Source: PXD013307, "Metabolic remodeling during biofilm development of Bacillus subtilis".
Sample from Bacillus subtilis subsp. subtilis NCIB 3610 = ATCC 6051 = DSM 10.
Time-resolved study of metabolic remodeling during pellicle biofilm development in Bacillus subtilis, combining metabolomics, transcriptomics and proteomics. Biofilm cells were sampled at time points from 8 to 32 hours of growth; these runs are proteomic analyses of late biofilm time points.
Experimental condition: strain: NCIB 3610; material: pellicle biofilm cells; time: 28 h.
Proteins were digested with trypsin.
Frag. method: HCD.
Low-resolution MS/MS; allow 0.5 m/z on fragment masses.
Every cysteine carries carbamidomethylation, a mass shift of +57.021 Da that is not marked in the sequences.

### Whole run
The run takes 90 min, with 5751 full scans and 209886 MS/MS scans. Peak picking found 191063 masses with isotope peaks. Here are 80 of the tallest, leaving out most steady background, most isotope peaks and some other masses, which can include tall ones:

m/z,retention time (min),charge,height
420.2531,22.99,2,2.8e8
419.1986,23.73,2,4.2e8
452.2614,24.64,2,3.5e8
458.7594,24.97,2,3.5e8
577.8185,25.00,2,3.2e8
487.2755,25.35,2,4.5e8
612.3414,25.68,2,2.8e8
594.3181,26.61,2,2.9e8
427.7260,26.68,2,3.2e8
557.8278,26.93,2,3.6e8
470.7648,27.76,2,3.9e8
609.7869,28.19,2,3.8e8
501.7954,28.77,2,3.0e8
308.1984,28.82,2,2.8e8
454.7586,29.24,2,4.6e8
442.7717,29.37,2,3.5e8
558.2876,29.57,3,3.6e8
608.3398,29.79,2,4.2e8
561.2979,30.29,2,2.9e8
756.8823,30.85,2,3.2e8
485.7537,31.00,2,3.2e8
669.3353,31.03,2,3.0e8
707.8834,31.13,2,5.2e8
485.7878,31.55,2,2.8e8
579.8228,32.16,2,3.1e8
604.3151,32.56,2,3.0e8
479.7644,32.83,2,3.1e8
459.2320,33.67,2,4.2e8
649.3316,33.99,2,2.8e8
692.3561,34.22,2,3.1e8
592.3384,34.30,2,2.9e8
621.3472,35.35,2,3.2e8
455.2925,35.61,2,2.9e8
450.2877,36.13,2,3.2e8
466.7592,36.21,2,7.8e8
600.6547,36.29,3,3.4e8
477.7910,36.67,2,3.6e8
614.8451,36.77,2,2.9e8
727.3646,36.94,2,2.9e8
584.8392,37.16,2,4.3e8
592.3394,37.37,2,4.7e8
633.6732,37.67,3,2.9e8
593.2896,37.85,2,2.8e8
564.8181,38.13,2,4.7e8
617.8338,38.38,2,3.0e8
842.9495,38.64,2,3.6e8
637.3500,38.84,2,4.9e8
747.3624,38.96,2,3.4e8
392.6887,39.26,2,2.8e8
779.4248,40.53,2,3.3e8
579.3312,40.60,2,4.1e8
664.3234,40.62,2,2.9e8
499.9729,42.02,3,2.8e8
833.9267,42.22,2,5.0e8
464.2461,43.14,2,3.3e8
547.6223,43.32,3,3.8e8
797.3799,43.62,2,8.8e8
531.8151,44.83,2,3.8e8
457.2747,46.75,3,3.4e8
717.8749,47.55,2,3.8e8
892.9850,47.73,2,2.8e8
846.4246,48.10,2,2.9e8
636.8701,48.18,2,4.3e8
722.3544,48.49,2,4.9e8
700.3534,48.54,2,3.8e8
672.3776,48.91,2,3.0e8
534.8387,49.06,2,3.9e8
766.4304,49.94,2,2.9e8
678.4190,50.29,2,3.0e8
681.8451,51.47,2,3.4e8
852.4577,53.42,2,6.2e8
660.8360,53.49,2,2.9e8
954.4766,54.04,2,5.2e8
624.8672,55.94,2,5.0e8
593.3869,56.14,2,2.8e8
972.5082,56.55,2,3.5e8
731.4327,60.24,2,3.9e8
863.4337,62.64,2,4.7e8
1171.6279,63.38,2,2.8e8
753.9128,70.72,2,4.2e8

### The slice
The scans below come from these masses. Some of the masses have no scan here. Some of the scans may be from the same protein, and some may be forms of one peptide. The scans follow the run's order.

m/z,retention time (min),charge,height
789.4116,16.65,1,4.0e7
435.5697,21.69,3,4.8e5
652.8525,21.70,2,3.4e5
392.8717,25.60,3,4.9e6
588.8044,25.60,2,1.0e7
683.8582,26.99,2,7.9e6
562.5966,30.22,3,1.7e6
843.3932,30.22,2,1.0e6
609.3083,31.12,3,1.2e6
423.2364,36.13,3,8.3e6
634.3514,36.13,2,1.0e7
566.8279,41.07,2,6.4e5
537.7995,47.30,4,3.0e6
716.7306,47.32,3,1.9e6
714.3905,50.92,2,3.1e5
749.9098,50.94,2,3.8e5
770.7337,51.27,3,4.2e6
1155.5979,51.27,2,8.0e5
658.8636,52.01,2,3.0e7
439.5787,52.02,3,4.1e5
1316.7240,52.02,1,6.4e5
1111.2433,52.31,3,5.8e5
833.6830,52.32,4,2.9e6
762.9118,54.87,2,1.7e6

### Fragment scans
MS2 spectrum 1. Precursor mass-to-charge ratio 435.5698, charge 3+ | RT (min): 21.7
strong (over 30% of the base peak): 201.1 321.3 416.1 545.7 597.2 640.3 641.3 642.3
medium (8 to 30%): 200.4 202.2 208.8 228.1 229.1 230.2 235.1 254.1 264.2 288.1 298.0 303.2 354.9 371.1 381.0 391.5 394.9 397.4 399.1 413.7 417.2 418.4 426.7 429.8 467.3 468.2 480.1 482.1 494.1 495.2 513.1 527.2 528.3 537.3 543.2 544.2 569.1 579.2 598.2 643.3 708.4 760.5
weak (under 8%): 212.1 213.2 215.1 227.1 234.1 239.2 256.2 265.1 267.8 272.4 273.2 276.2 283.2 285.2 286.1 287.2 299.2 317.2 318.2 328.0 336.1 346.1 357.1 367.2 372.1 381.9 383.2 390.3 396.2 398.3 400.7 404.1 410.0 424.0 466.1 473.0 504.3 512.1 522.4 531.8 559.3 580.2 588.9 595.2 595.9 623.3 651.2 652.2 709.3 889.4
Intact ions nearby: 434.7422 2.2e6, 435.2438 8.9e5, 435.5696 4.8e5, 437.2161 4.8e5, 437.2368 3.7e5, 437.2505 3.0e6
Peak assignments:
303.2  y2
416.1  y3
208.8  y3^2
708.4  y5
354.9  y5^2
545.7  y8^2
215.1  b2
371.1  b3
597.2  b5
889.4  b7
429.8  prec-H2O^3
372.1  b3+i
598.2  b5+i
709.3  y5+i
Rank 1: DVRPEYEIRK
Confidence in the match: secure
Could also be: nothing close
Source protein: Putative teichuronic acid biosynthesis glycosyltransferase TuaC (tuaC, O32272)

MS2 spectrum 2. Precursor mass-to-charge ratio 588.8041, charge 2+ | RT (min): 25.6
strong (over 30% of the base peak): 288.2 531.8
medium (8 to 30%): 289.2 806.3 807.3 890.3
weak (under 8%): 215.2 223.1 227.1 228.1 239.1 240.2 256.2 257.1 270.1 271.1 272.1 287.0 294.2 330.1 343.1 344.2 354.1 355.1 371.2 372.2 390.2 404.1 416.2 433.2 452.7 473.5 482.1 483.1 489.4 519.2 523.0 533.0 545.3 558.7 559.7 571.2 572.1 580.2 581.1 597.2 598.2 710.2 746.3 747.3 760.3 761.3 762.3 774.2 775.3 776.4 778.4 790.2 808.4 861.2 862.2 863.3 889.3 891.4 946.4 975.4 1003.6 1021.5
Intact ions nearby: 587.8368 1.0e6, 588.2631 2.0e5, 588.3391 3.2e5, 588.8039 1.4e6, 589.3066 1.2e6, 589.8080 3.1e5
Compared with scan 1, this peptide measures about 128.09 Da lighter. Shared peaks include that scan's b2, b3, b5 and b7. Shifted by that mass: scan 1's y3 to 288.2 (y2 here).
Peak assignments:
288.2  y2
806.3  y6
531.8  y8^2
215.2  b2
371.2  b3
597.2  b5
889.3  b7
271.1  y2-NH3
861.2  a7
Rank 1: DVRPEYEIR
Confidence in the match: secure
Could also be: nothing close
Source protein: Putative teichuronic acid biosynthesis glycosyltransferase TuaC (tuaC, O32272)

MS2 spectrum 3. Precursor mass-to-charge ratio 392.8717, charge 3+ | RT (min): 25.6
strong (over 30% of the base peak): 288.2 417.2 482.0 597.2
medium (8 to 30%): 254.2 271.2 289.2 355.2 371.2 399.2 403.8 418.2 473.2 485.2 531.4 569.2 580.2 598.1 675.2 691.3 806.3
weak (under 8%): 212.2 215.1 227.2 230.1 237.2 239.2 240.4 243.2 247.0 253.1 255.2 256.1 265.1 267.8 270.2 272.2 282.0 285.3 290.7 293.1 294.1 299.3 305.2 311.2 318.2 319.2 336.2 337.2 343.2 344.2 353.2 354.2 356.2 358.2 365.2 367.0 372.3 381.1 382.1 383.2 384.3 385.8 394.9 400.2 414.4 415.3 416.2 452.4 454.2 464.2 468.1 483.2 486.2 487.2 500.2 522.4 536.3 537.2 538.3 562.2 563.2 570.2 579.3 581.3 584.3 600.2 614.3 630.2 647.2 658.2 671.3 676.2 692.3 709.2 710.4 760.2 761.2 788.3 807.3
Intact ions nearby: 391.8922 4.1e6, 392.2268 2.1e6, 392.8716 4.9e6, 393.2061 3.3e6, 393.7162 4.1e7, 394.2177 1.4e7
The same neutral mass as scan 2, in a different charge state and at about the same time. Shared peaks include scan 2's b2, b3, b5, y2, y6 and y8^2.
Peak assignments:
288.2  y2
417.2  y3
580.2  y4
355.2  y5^2
806.3  y6
403.8  y6^2
482.0  y7^2
531.4  y8^2
215.1  b2
371.2  b3
468.1  b4
597.2  b5
271.2  y2-NH3
399.2  y3-H2O
691.3  y5-H2O
343.2  a3
473.2  y7-NH3^2 or y7-H2O^2
372.3  b3+i
418.2  y3+i
581.3  y4+i
598.1  b5+i
807.3  y6+i
Rank 1: DVRPEYEIR
Confidence in the match: secure
Could also be: nothing close
Source protein: Putative teichuronic acid biosynthesis glycosyltransferase TuaC (tuaC, O32272)

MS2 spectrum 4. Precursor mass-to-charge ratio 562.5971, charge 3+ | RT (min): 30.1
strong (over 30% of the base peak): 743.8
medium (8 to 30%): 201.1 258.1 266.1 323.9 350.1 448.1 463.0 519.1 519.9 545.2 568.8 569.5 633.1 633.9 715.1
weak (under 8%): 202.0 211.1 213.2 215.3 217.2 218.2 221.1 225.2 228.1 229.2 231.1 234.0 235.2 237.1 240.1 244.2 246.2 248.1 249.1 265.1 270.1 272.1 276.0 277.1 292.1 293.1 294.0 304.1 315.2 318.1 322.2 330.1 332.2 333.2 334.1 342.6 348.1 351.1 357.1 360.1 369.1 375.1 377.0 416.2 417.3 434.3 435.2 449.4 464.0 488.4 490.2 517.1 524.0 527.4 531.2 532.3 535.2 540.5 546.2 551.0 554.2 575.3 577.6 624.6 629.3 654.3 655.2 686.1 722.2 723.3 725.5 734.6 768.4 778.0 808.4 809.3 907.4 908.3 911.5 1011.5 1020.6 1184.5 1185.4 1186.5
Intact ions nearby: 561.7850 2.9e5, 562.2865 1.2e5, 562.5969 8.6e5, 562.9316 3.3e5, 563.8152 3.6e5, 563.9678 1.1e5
Peak assignments:
304.1  y2
375.1  y3
531.2  y4
266.1  y4^2
323.9  y5^2
463.0  y7^2
519.1  y8^2
568.8  y9^2
633.1  y10^2
715.1  y11^2
743.8  y12^2
201.1  b2
258.1  b3
Rank 1: AEGYEVLYDDRAER
Confidence in the match: secure
Could also be: nothing close
Source protein: Proline--tRNA ligase (proS, O31755)

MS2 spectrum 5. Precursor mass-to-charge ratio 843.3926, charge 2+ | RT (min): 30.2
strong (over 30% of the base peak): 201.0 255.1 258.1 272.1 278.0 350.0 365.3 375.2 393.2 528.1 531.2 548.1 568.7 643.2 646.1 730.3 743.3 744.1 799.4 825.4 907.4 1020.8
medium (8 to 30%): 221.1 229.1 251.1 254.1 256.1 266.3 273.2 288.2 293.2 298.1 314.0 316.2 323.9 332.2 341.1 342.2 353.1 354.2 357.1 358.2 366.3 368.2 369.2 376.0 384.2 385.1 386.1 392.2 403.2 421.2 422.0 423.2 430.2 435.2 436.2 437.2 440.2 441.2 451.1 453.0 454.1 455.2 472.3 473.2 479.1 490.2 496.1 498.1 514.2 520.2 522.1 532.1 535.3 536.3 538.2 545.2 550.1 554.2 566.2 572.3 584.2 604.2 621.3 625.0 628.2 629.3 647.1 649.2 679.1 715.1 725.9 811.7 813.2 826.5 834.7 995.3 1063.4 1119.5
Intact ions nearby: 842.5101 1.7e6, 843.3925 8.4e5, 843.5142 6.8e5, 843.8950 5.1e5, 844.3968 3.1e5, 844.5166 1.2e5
Same neutral mass as scan 4, at another charge and at about the same time. The peaks in common include scan 4's b2, b3, y3, y4 and y9^2.
Peak assignments:
375.2  y3
531.2  y4
646.1  y5
568.7  y9^2
201.0  b2
258.1  b3
421.2  b4
550.1  b5
649.2  b6
357.1  y3-H2O
514.2  y4-NH3
629.3  y5-NH3
1119.5  y9-NH3
403.2  b4-H2O
393.2  a4
743.3  y12^2 or y6-H2O
907.4  b8-H2O or y7-NH3
376.0  y3+i
647.1  y5+i
Rank 1: AEGYEVLYDDRAER
Confidence in the match: secure
Could also be: nothing close
Source protein: Proline--tRNA ligase (proS, O31755)

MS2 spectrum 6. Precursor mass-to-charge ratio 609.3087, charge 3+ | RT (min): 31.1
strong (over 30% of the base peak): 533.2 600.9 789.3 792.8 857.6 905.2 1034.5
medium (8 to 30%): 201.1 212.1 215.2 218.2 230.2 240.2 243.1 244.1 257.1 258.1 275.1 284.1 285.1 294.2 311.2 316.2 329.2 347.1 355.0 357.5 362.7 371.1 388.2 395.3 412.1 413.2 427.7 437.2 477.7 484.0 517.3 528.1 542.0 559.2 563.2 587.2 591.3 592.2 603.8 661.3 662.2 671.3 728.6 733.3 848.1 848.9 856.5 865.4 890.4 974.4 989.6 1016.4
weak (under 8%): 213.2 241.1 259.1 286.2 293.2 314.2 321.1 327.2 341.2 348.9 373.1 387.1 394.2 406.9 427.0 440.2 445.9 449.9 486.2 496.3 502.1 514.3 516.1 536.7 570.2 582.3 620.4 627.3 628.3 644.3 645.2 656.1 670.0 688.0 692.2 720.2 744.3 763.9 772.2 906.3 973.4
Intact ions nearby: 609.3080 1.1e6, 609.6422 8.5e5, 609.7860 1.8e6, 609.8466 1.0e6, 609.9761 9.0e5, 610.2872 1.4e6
Peak assignments:
275.1  y2
388.2  y3
517.3  y4
645.2  y5
744.3  y6
620.4  y10^2
772.2  y13^2
284.1  b3
341.2  b4
440.2  b5
587.2  b6
362.7  b7^2
477.7  b9^2
542.0  b10^2
591.3  b11^2
257.1  y2-H2O
533.2  b10-H2O^2 or b10-NH3^2
Rank 1: PGEGVFHETQVQELQK
Confidence in the match: secure
Could also be: nothing close
Source protein: Putative teichuronic acid biosynthesis glycosyltransferase TuaC (tuaC, O32272)

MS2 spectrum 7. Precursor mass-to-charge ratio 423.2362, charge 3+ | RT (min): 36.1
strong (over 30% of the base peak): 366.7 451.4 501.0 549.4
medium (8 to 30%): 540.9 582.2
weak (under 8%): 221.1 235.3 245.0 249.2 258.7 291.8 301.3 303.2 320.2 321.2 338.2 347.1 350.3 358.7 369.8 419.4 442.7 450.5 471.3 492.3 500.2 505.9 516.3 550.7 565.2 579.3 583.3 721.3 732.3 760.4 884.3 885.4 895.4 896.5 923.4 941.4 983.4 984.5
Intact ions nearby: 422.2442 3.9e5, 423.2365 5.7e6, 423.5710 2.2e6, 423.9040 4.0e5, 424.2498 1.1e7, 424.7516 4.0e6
Peak assignments:
582.2  y4
369.8  y5^2
451.4  y6^2
501.0  y7^2
549.4  y8^2
366.7  y8^3
884.3  y6-NH3
983.4  y7-NH3
540.9  y8-NH3^2
583.3  y4+i
885.4  y6-NH3+i
984.5  y7-NH3+i
Rank 1: GIPVYRPFYR
Confidence in the match: secure
Could also be: nothing close
Source protein: Putative teichuronic acid biosynthesis glycosyltransferase TuaC (tuaC, O32272)

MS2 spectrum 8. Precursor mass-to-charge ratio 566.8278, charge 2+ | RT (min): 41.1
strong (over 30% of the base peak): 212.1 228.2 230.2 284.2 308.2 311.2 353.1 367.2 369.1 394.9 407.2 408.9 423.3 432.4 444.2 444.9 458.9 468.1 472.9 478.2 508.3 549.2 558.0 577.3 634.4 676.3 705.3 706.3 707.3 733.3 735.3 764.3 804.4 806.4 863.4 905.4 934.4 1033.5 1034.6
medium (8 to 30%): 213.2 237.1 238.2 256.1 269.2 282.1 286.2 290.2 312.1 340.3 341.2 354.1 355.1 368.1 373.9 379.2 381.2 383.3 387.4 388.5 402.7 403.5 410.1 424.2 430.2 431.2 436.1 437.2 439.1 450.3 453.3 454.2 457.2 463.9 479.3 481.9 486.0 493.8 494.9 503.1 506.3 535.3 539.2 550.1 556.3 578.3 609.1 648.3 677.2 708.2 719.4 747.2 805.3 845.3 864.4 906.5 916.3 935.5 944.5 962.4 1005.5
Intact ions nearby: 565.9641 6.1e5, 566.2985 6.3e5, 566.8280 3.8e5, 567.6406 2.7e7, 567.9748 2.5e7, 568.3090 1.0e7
Peak assignments: no assignments
Rank 1: no peptide assigned

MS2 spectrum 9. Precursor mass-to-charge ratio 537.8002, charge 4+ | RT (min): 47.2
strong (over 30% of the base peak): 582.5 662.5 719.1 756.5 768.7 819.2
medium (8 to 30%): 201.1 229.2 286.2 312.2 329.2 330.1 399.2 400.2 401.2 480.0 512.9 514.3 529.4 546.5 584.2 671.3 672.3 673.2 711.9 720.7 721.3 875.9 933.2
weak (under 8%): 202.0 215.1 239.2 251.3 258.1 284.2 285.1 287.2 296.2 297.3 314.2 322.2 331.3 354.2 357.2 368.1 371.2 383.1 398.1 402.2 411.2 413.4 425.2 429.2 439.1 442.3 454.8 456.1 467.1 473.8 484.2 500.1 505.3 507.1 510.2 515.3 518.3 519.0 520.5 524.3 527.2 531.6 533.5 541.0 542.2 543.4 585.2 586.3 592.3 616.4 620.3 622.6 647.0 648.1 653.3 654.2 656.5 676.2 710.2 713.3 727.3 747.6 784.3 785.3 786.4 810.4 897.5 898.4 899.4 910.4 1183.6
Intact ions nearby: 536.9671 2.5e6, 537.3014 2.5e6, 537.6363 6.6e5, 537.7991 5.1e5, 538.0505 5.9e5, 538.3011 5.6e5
Peak assignments:
442.3  y4
529.4  y5
910.4  y8
582.5  y10^2
662.5  y11^2
719.1  y12^2
480.0  y12^3
768.7  y13^2
512.9  y13^3
819.2  y14^2
546.5  y14^3
875.9  y15^2
584.2  y15^3
933.2  y16^2
284.2  b3
399.2  b4
Rank 1: LGLDITVICPRPFHSAPVR
Confidence in the match: secure
Could also be: nothing close
Source protein: Putative teichuronic acid biosynthesis glycosyltransferase TuaC (tuaC, O32272)

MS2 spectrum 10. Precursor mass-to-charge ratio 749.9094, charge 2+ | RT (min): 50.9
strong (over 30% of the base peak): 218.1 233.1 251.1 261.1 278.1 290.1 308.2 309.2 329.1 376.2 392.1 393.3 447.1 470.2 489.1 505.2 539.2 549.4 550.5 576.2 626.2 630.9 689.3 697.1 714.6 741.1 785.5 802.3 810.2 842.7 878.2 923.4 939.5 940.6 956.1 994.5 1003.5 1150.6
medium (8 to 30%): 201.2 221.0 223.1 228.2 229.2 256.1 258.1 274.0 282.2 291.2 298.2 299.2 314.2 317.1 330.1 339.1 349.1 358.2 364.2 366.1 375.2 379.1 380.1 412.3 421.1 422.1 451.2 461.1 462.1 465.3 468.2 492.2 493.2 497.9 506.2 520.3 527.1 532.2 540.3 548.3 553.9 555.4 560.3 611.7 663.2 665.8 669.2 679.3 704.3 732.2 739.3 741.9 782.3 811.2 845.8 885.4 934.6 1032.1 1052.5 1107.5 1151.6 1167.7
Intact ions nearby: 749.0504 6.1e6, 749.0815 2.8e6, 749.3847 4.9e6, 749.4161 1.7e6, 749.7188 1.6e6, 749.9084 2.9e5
Peak assignments:
278.1  y2
392.1  y3
505.2  y4
576.2  y5
689.3  y6
802.3  y7
939.5  y8
470.2  y8^2
1052.5  y9
1167.7  y10
665.8  y11^2
714.6  y12^2
447.1  b4
560.3  b5
923.4  b8
994.5  b9
1107.5  b10
679.3  b6-H2O
532.2  a5
741.1  prec-H2O^2
940.6  y8+i
Rank 1: APYDLHILALNMK
Confidence in the match: secure
Could also be: nothing close
Source protein: Proline--tRNA ligase (proS, O31755)

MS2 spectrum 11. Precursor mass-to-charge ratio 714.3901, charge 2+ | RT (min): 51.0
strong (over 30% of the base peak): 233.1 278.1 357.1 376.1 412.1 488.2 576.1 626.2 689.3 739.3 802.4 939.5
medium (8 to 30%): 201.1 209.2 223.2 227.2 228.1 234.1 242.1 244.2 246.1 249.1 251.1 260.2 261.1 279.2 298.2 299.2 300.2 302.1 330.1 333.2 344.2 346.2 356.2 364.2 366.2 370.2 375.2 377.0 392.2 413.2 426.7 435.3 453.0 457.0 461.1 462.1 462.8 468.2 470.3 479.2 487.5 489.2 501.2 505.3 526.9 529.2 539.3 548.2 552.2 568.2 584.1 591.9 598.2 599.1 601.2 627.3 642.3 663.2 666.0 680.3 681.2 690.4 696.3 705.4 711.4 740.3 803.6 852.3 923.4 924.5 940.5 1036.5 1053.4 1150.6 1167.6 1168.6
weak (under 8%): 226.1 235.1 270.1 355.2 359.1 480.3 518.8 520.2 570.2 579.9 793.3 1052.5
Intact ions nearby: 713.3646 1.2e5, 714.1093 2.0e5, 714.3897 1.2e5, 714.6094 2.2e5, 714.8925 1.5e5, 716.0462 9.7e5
Compared with scan 10, this peptide measures about 71.04 Da lighter. The peaks in common include that scan's y5, y6, y7, y8, y8^2, y9, y10 and y11^2. Shifted by that mass: that scan's b4 to 376.1 (b3 here), b5 to 489.2 (b4 here), b9 to 923.4 (b8 here), b10 to 1036.5 (b9 here).
Peak assignments:
278.1  y2
392.2  y3
505.3  y4
576.1  y5
689.3  y6
802.4  y7
939.5  y8
470.3  y8^2
1052.5  y9
526.9  y9^2
1167.6  y10
666.0  y11^2
261.1  b2
376.1  b3
489.2  b4
626.2  b5
739.3  b6
923.4  b8
1036.5  b9
518.8  b9^2
1150.6  b10
375.2  y3-NH3
359.1  b3-NH3
233.1  a2
461.1  a4
705.4  prec-H2O^2
377.0  b3+i
627.3  b5+i
690.4  y6+i
740.3  b6+i
803.6  y7+i
924.5  b8+i
940.5  y8+i
1168.6  y10+i
Rank 1: PYDLHILALNMK
Confidence in the match: secure
Could also be: nothing close
Source protein: Proline--tRNA ligase (proS, O31755)

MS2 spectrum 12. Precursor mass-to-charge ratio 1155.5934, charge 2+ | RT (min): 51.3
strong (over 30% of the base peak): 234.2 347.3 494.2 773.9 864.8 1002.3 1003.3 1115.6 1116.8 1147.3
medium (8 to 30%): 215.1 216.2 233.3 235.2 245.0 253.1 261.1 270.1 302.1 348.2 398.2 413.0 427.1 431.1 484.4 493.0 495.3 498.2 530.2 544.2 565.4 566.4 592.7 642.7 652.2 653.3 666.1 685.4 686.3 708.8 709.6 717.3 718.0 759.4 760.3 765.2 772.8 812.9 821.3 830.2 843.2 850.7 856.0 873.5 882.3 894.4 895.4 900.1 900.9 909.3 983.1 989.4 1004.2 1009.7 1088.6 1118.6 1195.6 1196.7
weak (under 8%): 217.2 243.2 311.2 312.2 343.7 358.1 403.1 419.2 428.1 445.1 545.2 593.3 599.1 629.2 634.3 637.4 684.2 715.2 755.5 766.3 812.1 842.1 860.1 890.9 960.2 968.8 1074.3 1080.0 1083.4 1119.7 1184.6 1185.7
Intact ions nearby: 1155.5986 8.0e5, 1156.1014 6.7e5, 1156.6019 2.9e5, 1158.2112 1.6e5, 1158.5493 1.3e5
Peak assignments:
234.2  y2
347.3  y3
494.2  y4
565.4  y5
894.4  y8
1195.6  y11
270.1  b2
398.2  b3
685.4  b6
873.5  b8
1115.6  b10
773.9  b14^2
216.2  y2-H2O
253.1  b2-NH3
755.5  b7-NH3
1184.6  b11-H2O
1185.7  b11-NH3
495.3  y4+i
566.4  y5+i
1196.7  y11+i
Rank 1: IRQTGESTEISVDELSAFISK
Confidence in the match: secure
Could also be: nothing close
Source protein: Proline--tRNA ligase (proS, O31755)

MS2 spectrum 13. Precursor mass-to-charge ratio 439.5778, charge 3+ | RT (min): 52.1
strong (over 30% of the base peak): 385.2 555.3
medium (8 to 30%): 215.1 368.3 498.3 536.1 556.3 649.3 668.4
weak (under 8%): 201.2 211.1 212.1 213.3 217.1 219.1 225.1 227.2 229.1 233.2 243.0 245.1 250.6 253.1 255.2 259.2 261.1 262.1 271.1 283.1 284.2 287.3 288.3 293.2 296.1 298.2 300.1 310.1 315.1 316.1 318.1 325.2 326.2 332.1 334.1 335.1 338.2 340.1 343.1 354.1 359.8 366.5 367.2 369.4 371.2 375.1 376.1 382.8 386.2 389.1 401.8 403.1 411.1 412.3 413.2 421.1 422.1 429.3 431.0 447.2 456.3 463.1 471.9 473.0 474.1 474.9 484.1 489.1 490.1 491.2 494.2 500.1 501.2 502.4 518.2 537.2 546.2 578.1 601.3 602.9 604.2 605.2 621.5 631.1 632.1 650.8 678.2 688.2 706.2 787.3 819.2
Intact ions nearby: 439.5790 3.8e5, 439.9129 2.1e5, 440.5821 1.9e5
Peak assignments:
288.3  y2
385.2  y3
498.3  y4
555.3  y5
668.4  y6
219.1  b2
334.1  b3
421.1  b4
536.1  b5
649.3  b6
368.3  y3-NH3
369.4  y3-NH3+i
386.2  y3+i
537.2  b5+i
556.3  y5+i
Rank 1: FADSDLIGLPIR
Confidence in the match: secure
Could also be: nothing close
Source protein: Proline--tRNA ligase (proS, O31755)

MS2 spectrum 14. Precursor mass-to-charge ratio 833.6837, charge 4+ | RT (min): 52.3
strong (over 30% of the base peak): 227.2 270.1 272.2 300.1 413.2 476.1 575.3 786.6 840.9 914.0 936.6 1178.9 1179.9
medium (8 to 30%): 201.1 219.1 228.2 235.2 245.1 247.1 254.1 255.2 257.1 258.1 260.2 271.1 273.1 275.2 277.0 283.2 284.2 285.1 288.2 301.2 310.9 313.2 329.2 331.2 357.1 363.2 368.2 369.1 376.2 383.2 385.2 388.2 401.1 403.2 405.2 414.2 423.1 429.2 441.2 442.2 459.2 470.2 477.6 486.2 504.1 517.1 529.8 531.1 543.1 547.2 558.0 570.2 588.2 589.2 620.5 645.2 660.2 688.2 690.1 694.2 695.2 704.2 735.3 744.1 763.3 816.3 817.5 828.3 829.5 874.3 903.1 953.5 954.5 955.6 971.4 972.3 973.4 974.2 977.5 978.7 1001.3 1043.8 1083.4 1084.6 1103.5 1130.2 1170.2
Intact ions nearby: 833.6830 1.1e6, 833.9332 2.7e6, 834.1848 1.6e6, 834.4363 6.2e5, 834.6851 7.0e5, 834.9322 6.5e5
Compared with scan 6, this peptide measures about 1505.80 Da heavier. Shared peaks include scan 6's y2, y3, y4 and y5.
Peak assignments:
275.2  y2
388.2  y3
517.1  y4
645.2  y5
977.5  y17^2
1130.2  y20^2
1178.9  y21^2
840.9  y22^3
227.2  b2
413.2  b3
1179.9  b21^2
385.2  a3
414.2  b3+i
Rank 1: ILWITSVYPSSMKPGEGVFHETQVQELQK
Confidence in the match: secure
Could also be: nothing close
Source protein: Putative teichuronic acid biosynthesis glycosyltransferase TuaC (tuaC, O32272)

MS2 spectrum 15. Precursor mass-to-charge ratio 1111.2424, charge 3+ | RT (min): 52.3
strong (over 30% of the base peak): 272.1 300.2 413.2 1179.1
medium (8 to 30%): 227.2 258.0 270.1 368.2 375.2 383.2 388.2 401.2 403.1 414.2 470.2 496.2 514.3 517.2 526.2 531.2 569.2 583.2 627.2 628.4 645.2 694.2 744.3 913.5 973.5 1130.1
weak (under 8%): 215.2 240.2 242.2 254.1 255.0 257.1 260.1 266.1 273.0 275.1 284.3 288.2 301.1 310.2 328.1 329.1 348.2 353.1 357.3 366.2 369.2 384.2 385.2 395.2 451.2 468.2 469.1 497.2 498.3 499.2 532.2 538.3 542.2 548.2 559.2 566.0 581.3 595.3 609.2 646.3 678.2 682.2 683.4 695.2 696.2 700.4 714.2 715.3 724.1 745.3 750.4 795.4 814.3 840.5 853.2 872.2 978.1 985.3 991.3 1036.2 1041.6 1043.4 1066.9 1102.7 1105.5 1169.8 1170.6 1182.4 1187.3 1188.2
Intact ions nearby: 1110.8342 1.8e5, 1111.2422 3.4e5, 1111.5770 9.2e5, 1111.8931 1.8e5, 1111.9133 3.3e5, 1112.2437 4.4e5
Same neutral mass as scan 14, at another charge and at about the same time. Shared peaks include scan 14's b2, b3, y2, y3, y4, y5 and y20^2.
Peak assignments:
275.1  y2
388.2  y3
517.2  y4
645.2  y5
744.3  y6
1102.7  y9
913.5  y16^2
1130.1  y20^2
227.2  b2
413.2  b3
526.2  b4
627.2  b5
258.0  y2-NH3
385.2  a3
973.5  y8 or b18^2
414.2  b3+i
646.3  y5+i
Rank 1: ILWITSVYPSSMKPGEGVFHETQVQELQK
Confidence in the match: secure
Could also be: nothing close
Source protein: Putative teichuronic acid biosynthesis glycosyltransferase TuaC (tuaC, O32272)

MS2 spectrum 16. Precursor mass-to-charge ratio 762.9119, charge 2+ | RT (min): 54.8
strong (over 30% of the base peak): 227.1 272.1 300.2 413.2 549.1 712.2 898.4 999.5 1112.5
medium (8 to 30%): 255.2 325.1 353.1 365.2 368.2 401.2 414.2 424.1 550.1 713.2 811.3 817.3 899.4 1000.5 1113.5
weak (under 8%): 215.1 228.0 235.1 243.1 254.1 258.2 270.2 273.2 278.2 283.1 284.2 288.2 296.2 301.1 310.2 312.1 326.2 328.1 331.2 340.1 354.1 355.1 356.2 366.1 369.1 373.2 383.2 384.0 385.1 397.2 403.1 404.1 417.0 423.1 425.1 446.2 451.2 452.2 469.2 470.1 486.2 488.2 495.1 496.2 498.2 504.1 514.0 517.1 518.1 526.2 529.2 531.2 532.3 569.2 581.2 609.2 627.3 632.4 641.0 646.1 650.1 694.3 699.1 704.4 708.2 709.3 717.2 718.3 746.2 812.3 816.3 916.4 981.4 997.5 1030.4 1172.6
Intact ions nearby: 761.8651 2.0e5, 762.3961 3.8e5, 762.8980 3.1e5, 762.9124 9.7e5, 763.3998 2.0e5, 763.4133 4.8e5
Compared with scan 15, the neutral mass is about 1806.90 Da lighter. Shared peaks include that scan's b2, b3, b4 and b5.
Peak assignments:
278.2  y2
365.2  y3
452.2  y4
549.1  y5
712.2  y6
811.3  y7
898.4  y8
999.5  y9
1112.5  y10
227.1  b2
413.2  b3
526.2  b4
627.3  b5
531.2  y5-H2O
694.3  y6-H2O
981.4  y9-H2O
414.2  b3+i
550.1  y5+i
713.2  y6+i
812.3  y7+i
899.4  y8+i
1000.5  y9+i
1113.5  y10+i
Rank 1: ILWITSVYPSSMK
Confidence in the match: secure
Could also be: nothing close
Source protein: Putative teichuronic acid biosynthesis glycosyltransferase TuaC (tuaC, O32272)

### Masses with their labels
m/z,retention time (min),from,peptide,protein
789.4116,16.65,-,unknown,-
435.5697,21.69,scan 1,DVRPEYEIRK,tuaC
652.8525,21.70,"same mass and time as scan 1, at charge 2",DVRPEYEIRK,tuaC
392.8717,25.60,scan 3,DVRPEYEIR,tuaC
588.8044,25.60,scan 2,DVRPEYEIR,tuaC
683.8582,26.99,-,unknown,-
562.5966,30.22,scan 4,AEGYEVLYDDRAER,proS
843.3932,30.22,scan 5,AEGYEVLYDDRAER,proS
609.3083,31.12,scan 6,PGEGVFHETQVQELQK,tuaC
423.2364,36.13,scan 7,GIPVYRPFYR,tuaC
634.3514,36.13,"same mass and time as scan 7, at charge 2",GIPVYRPFYR,tuaC
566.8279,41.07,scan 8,unknown,-
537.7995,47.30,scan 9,LGLDITVICPRPFHSAPVR,tuaC
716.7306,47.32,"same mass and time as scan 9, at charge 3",LGLDITVICPRPFHSAPVR,tuaC
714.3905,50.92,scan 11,PYDLHILALNMK,proS
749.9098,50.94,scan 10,APYDLHILALNMK,proS
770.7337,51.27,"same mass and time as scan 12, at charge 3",IRQTGESTEISVDELSAFISK,proS
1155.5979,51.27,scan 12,IRQTGESTEISVDELSAFISK,proS
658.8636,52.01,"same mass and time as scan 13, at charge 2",FADSDLIGLPIR,proS
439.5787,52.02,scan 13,FADSDLIGLPIR,proS
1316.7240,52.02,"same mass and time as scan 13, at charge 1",FADSDLIGLPIR,proS
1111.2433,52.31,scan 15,ILWITSVYPSSMKPGEGVFHETQVQELQK,tuaC
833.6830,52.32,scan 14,ILWITSVYPSSMKPGEGVFHETQVQELQK,tuaC
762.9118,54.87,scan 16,ILWITSVYPSSMK,tuaC

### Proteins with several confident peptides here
- Scans 1, 2, 3, 6, 7, 9, 14, 15 and 16: 7 peptides of Putative teichuronic acid biosynthesis glycosyltransferase TuaC (tuaC, O32272). These scans cover residues 3-50 and 60-79 of its 389 residues.
- Scans 4, 5, 10, 11, 12 and 13: 5 peptides of Proline--tRNA ligase (proS, O31755). These scans cover residues 469-481, 498-511, 516-527 and 543-563 of its 564 residues.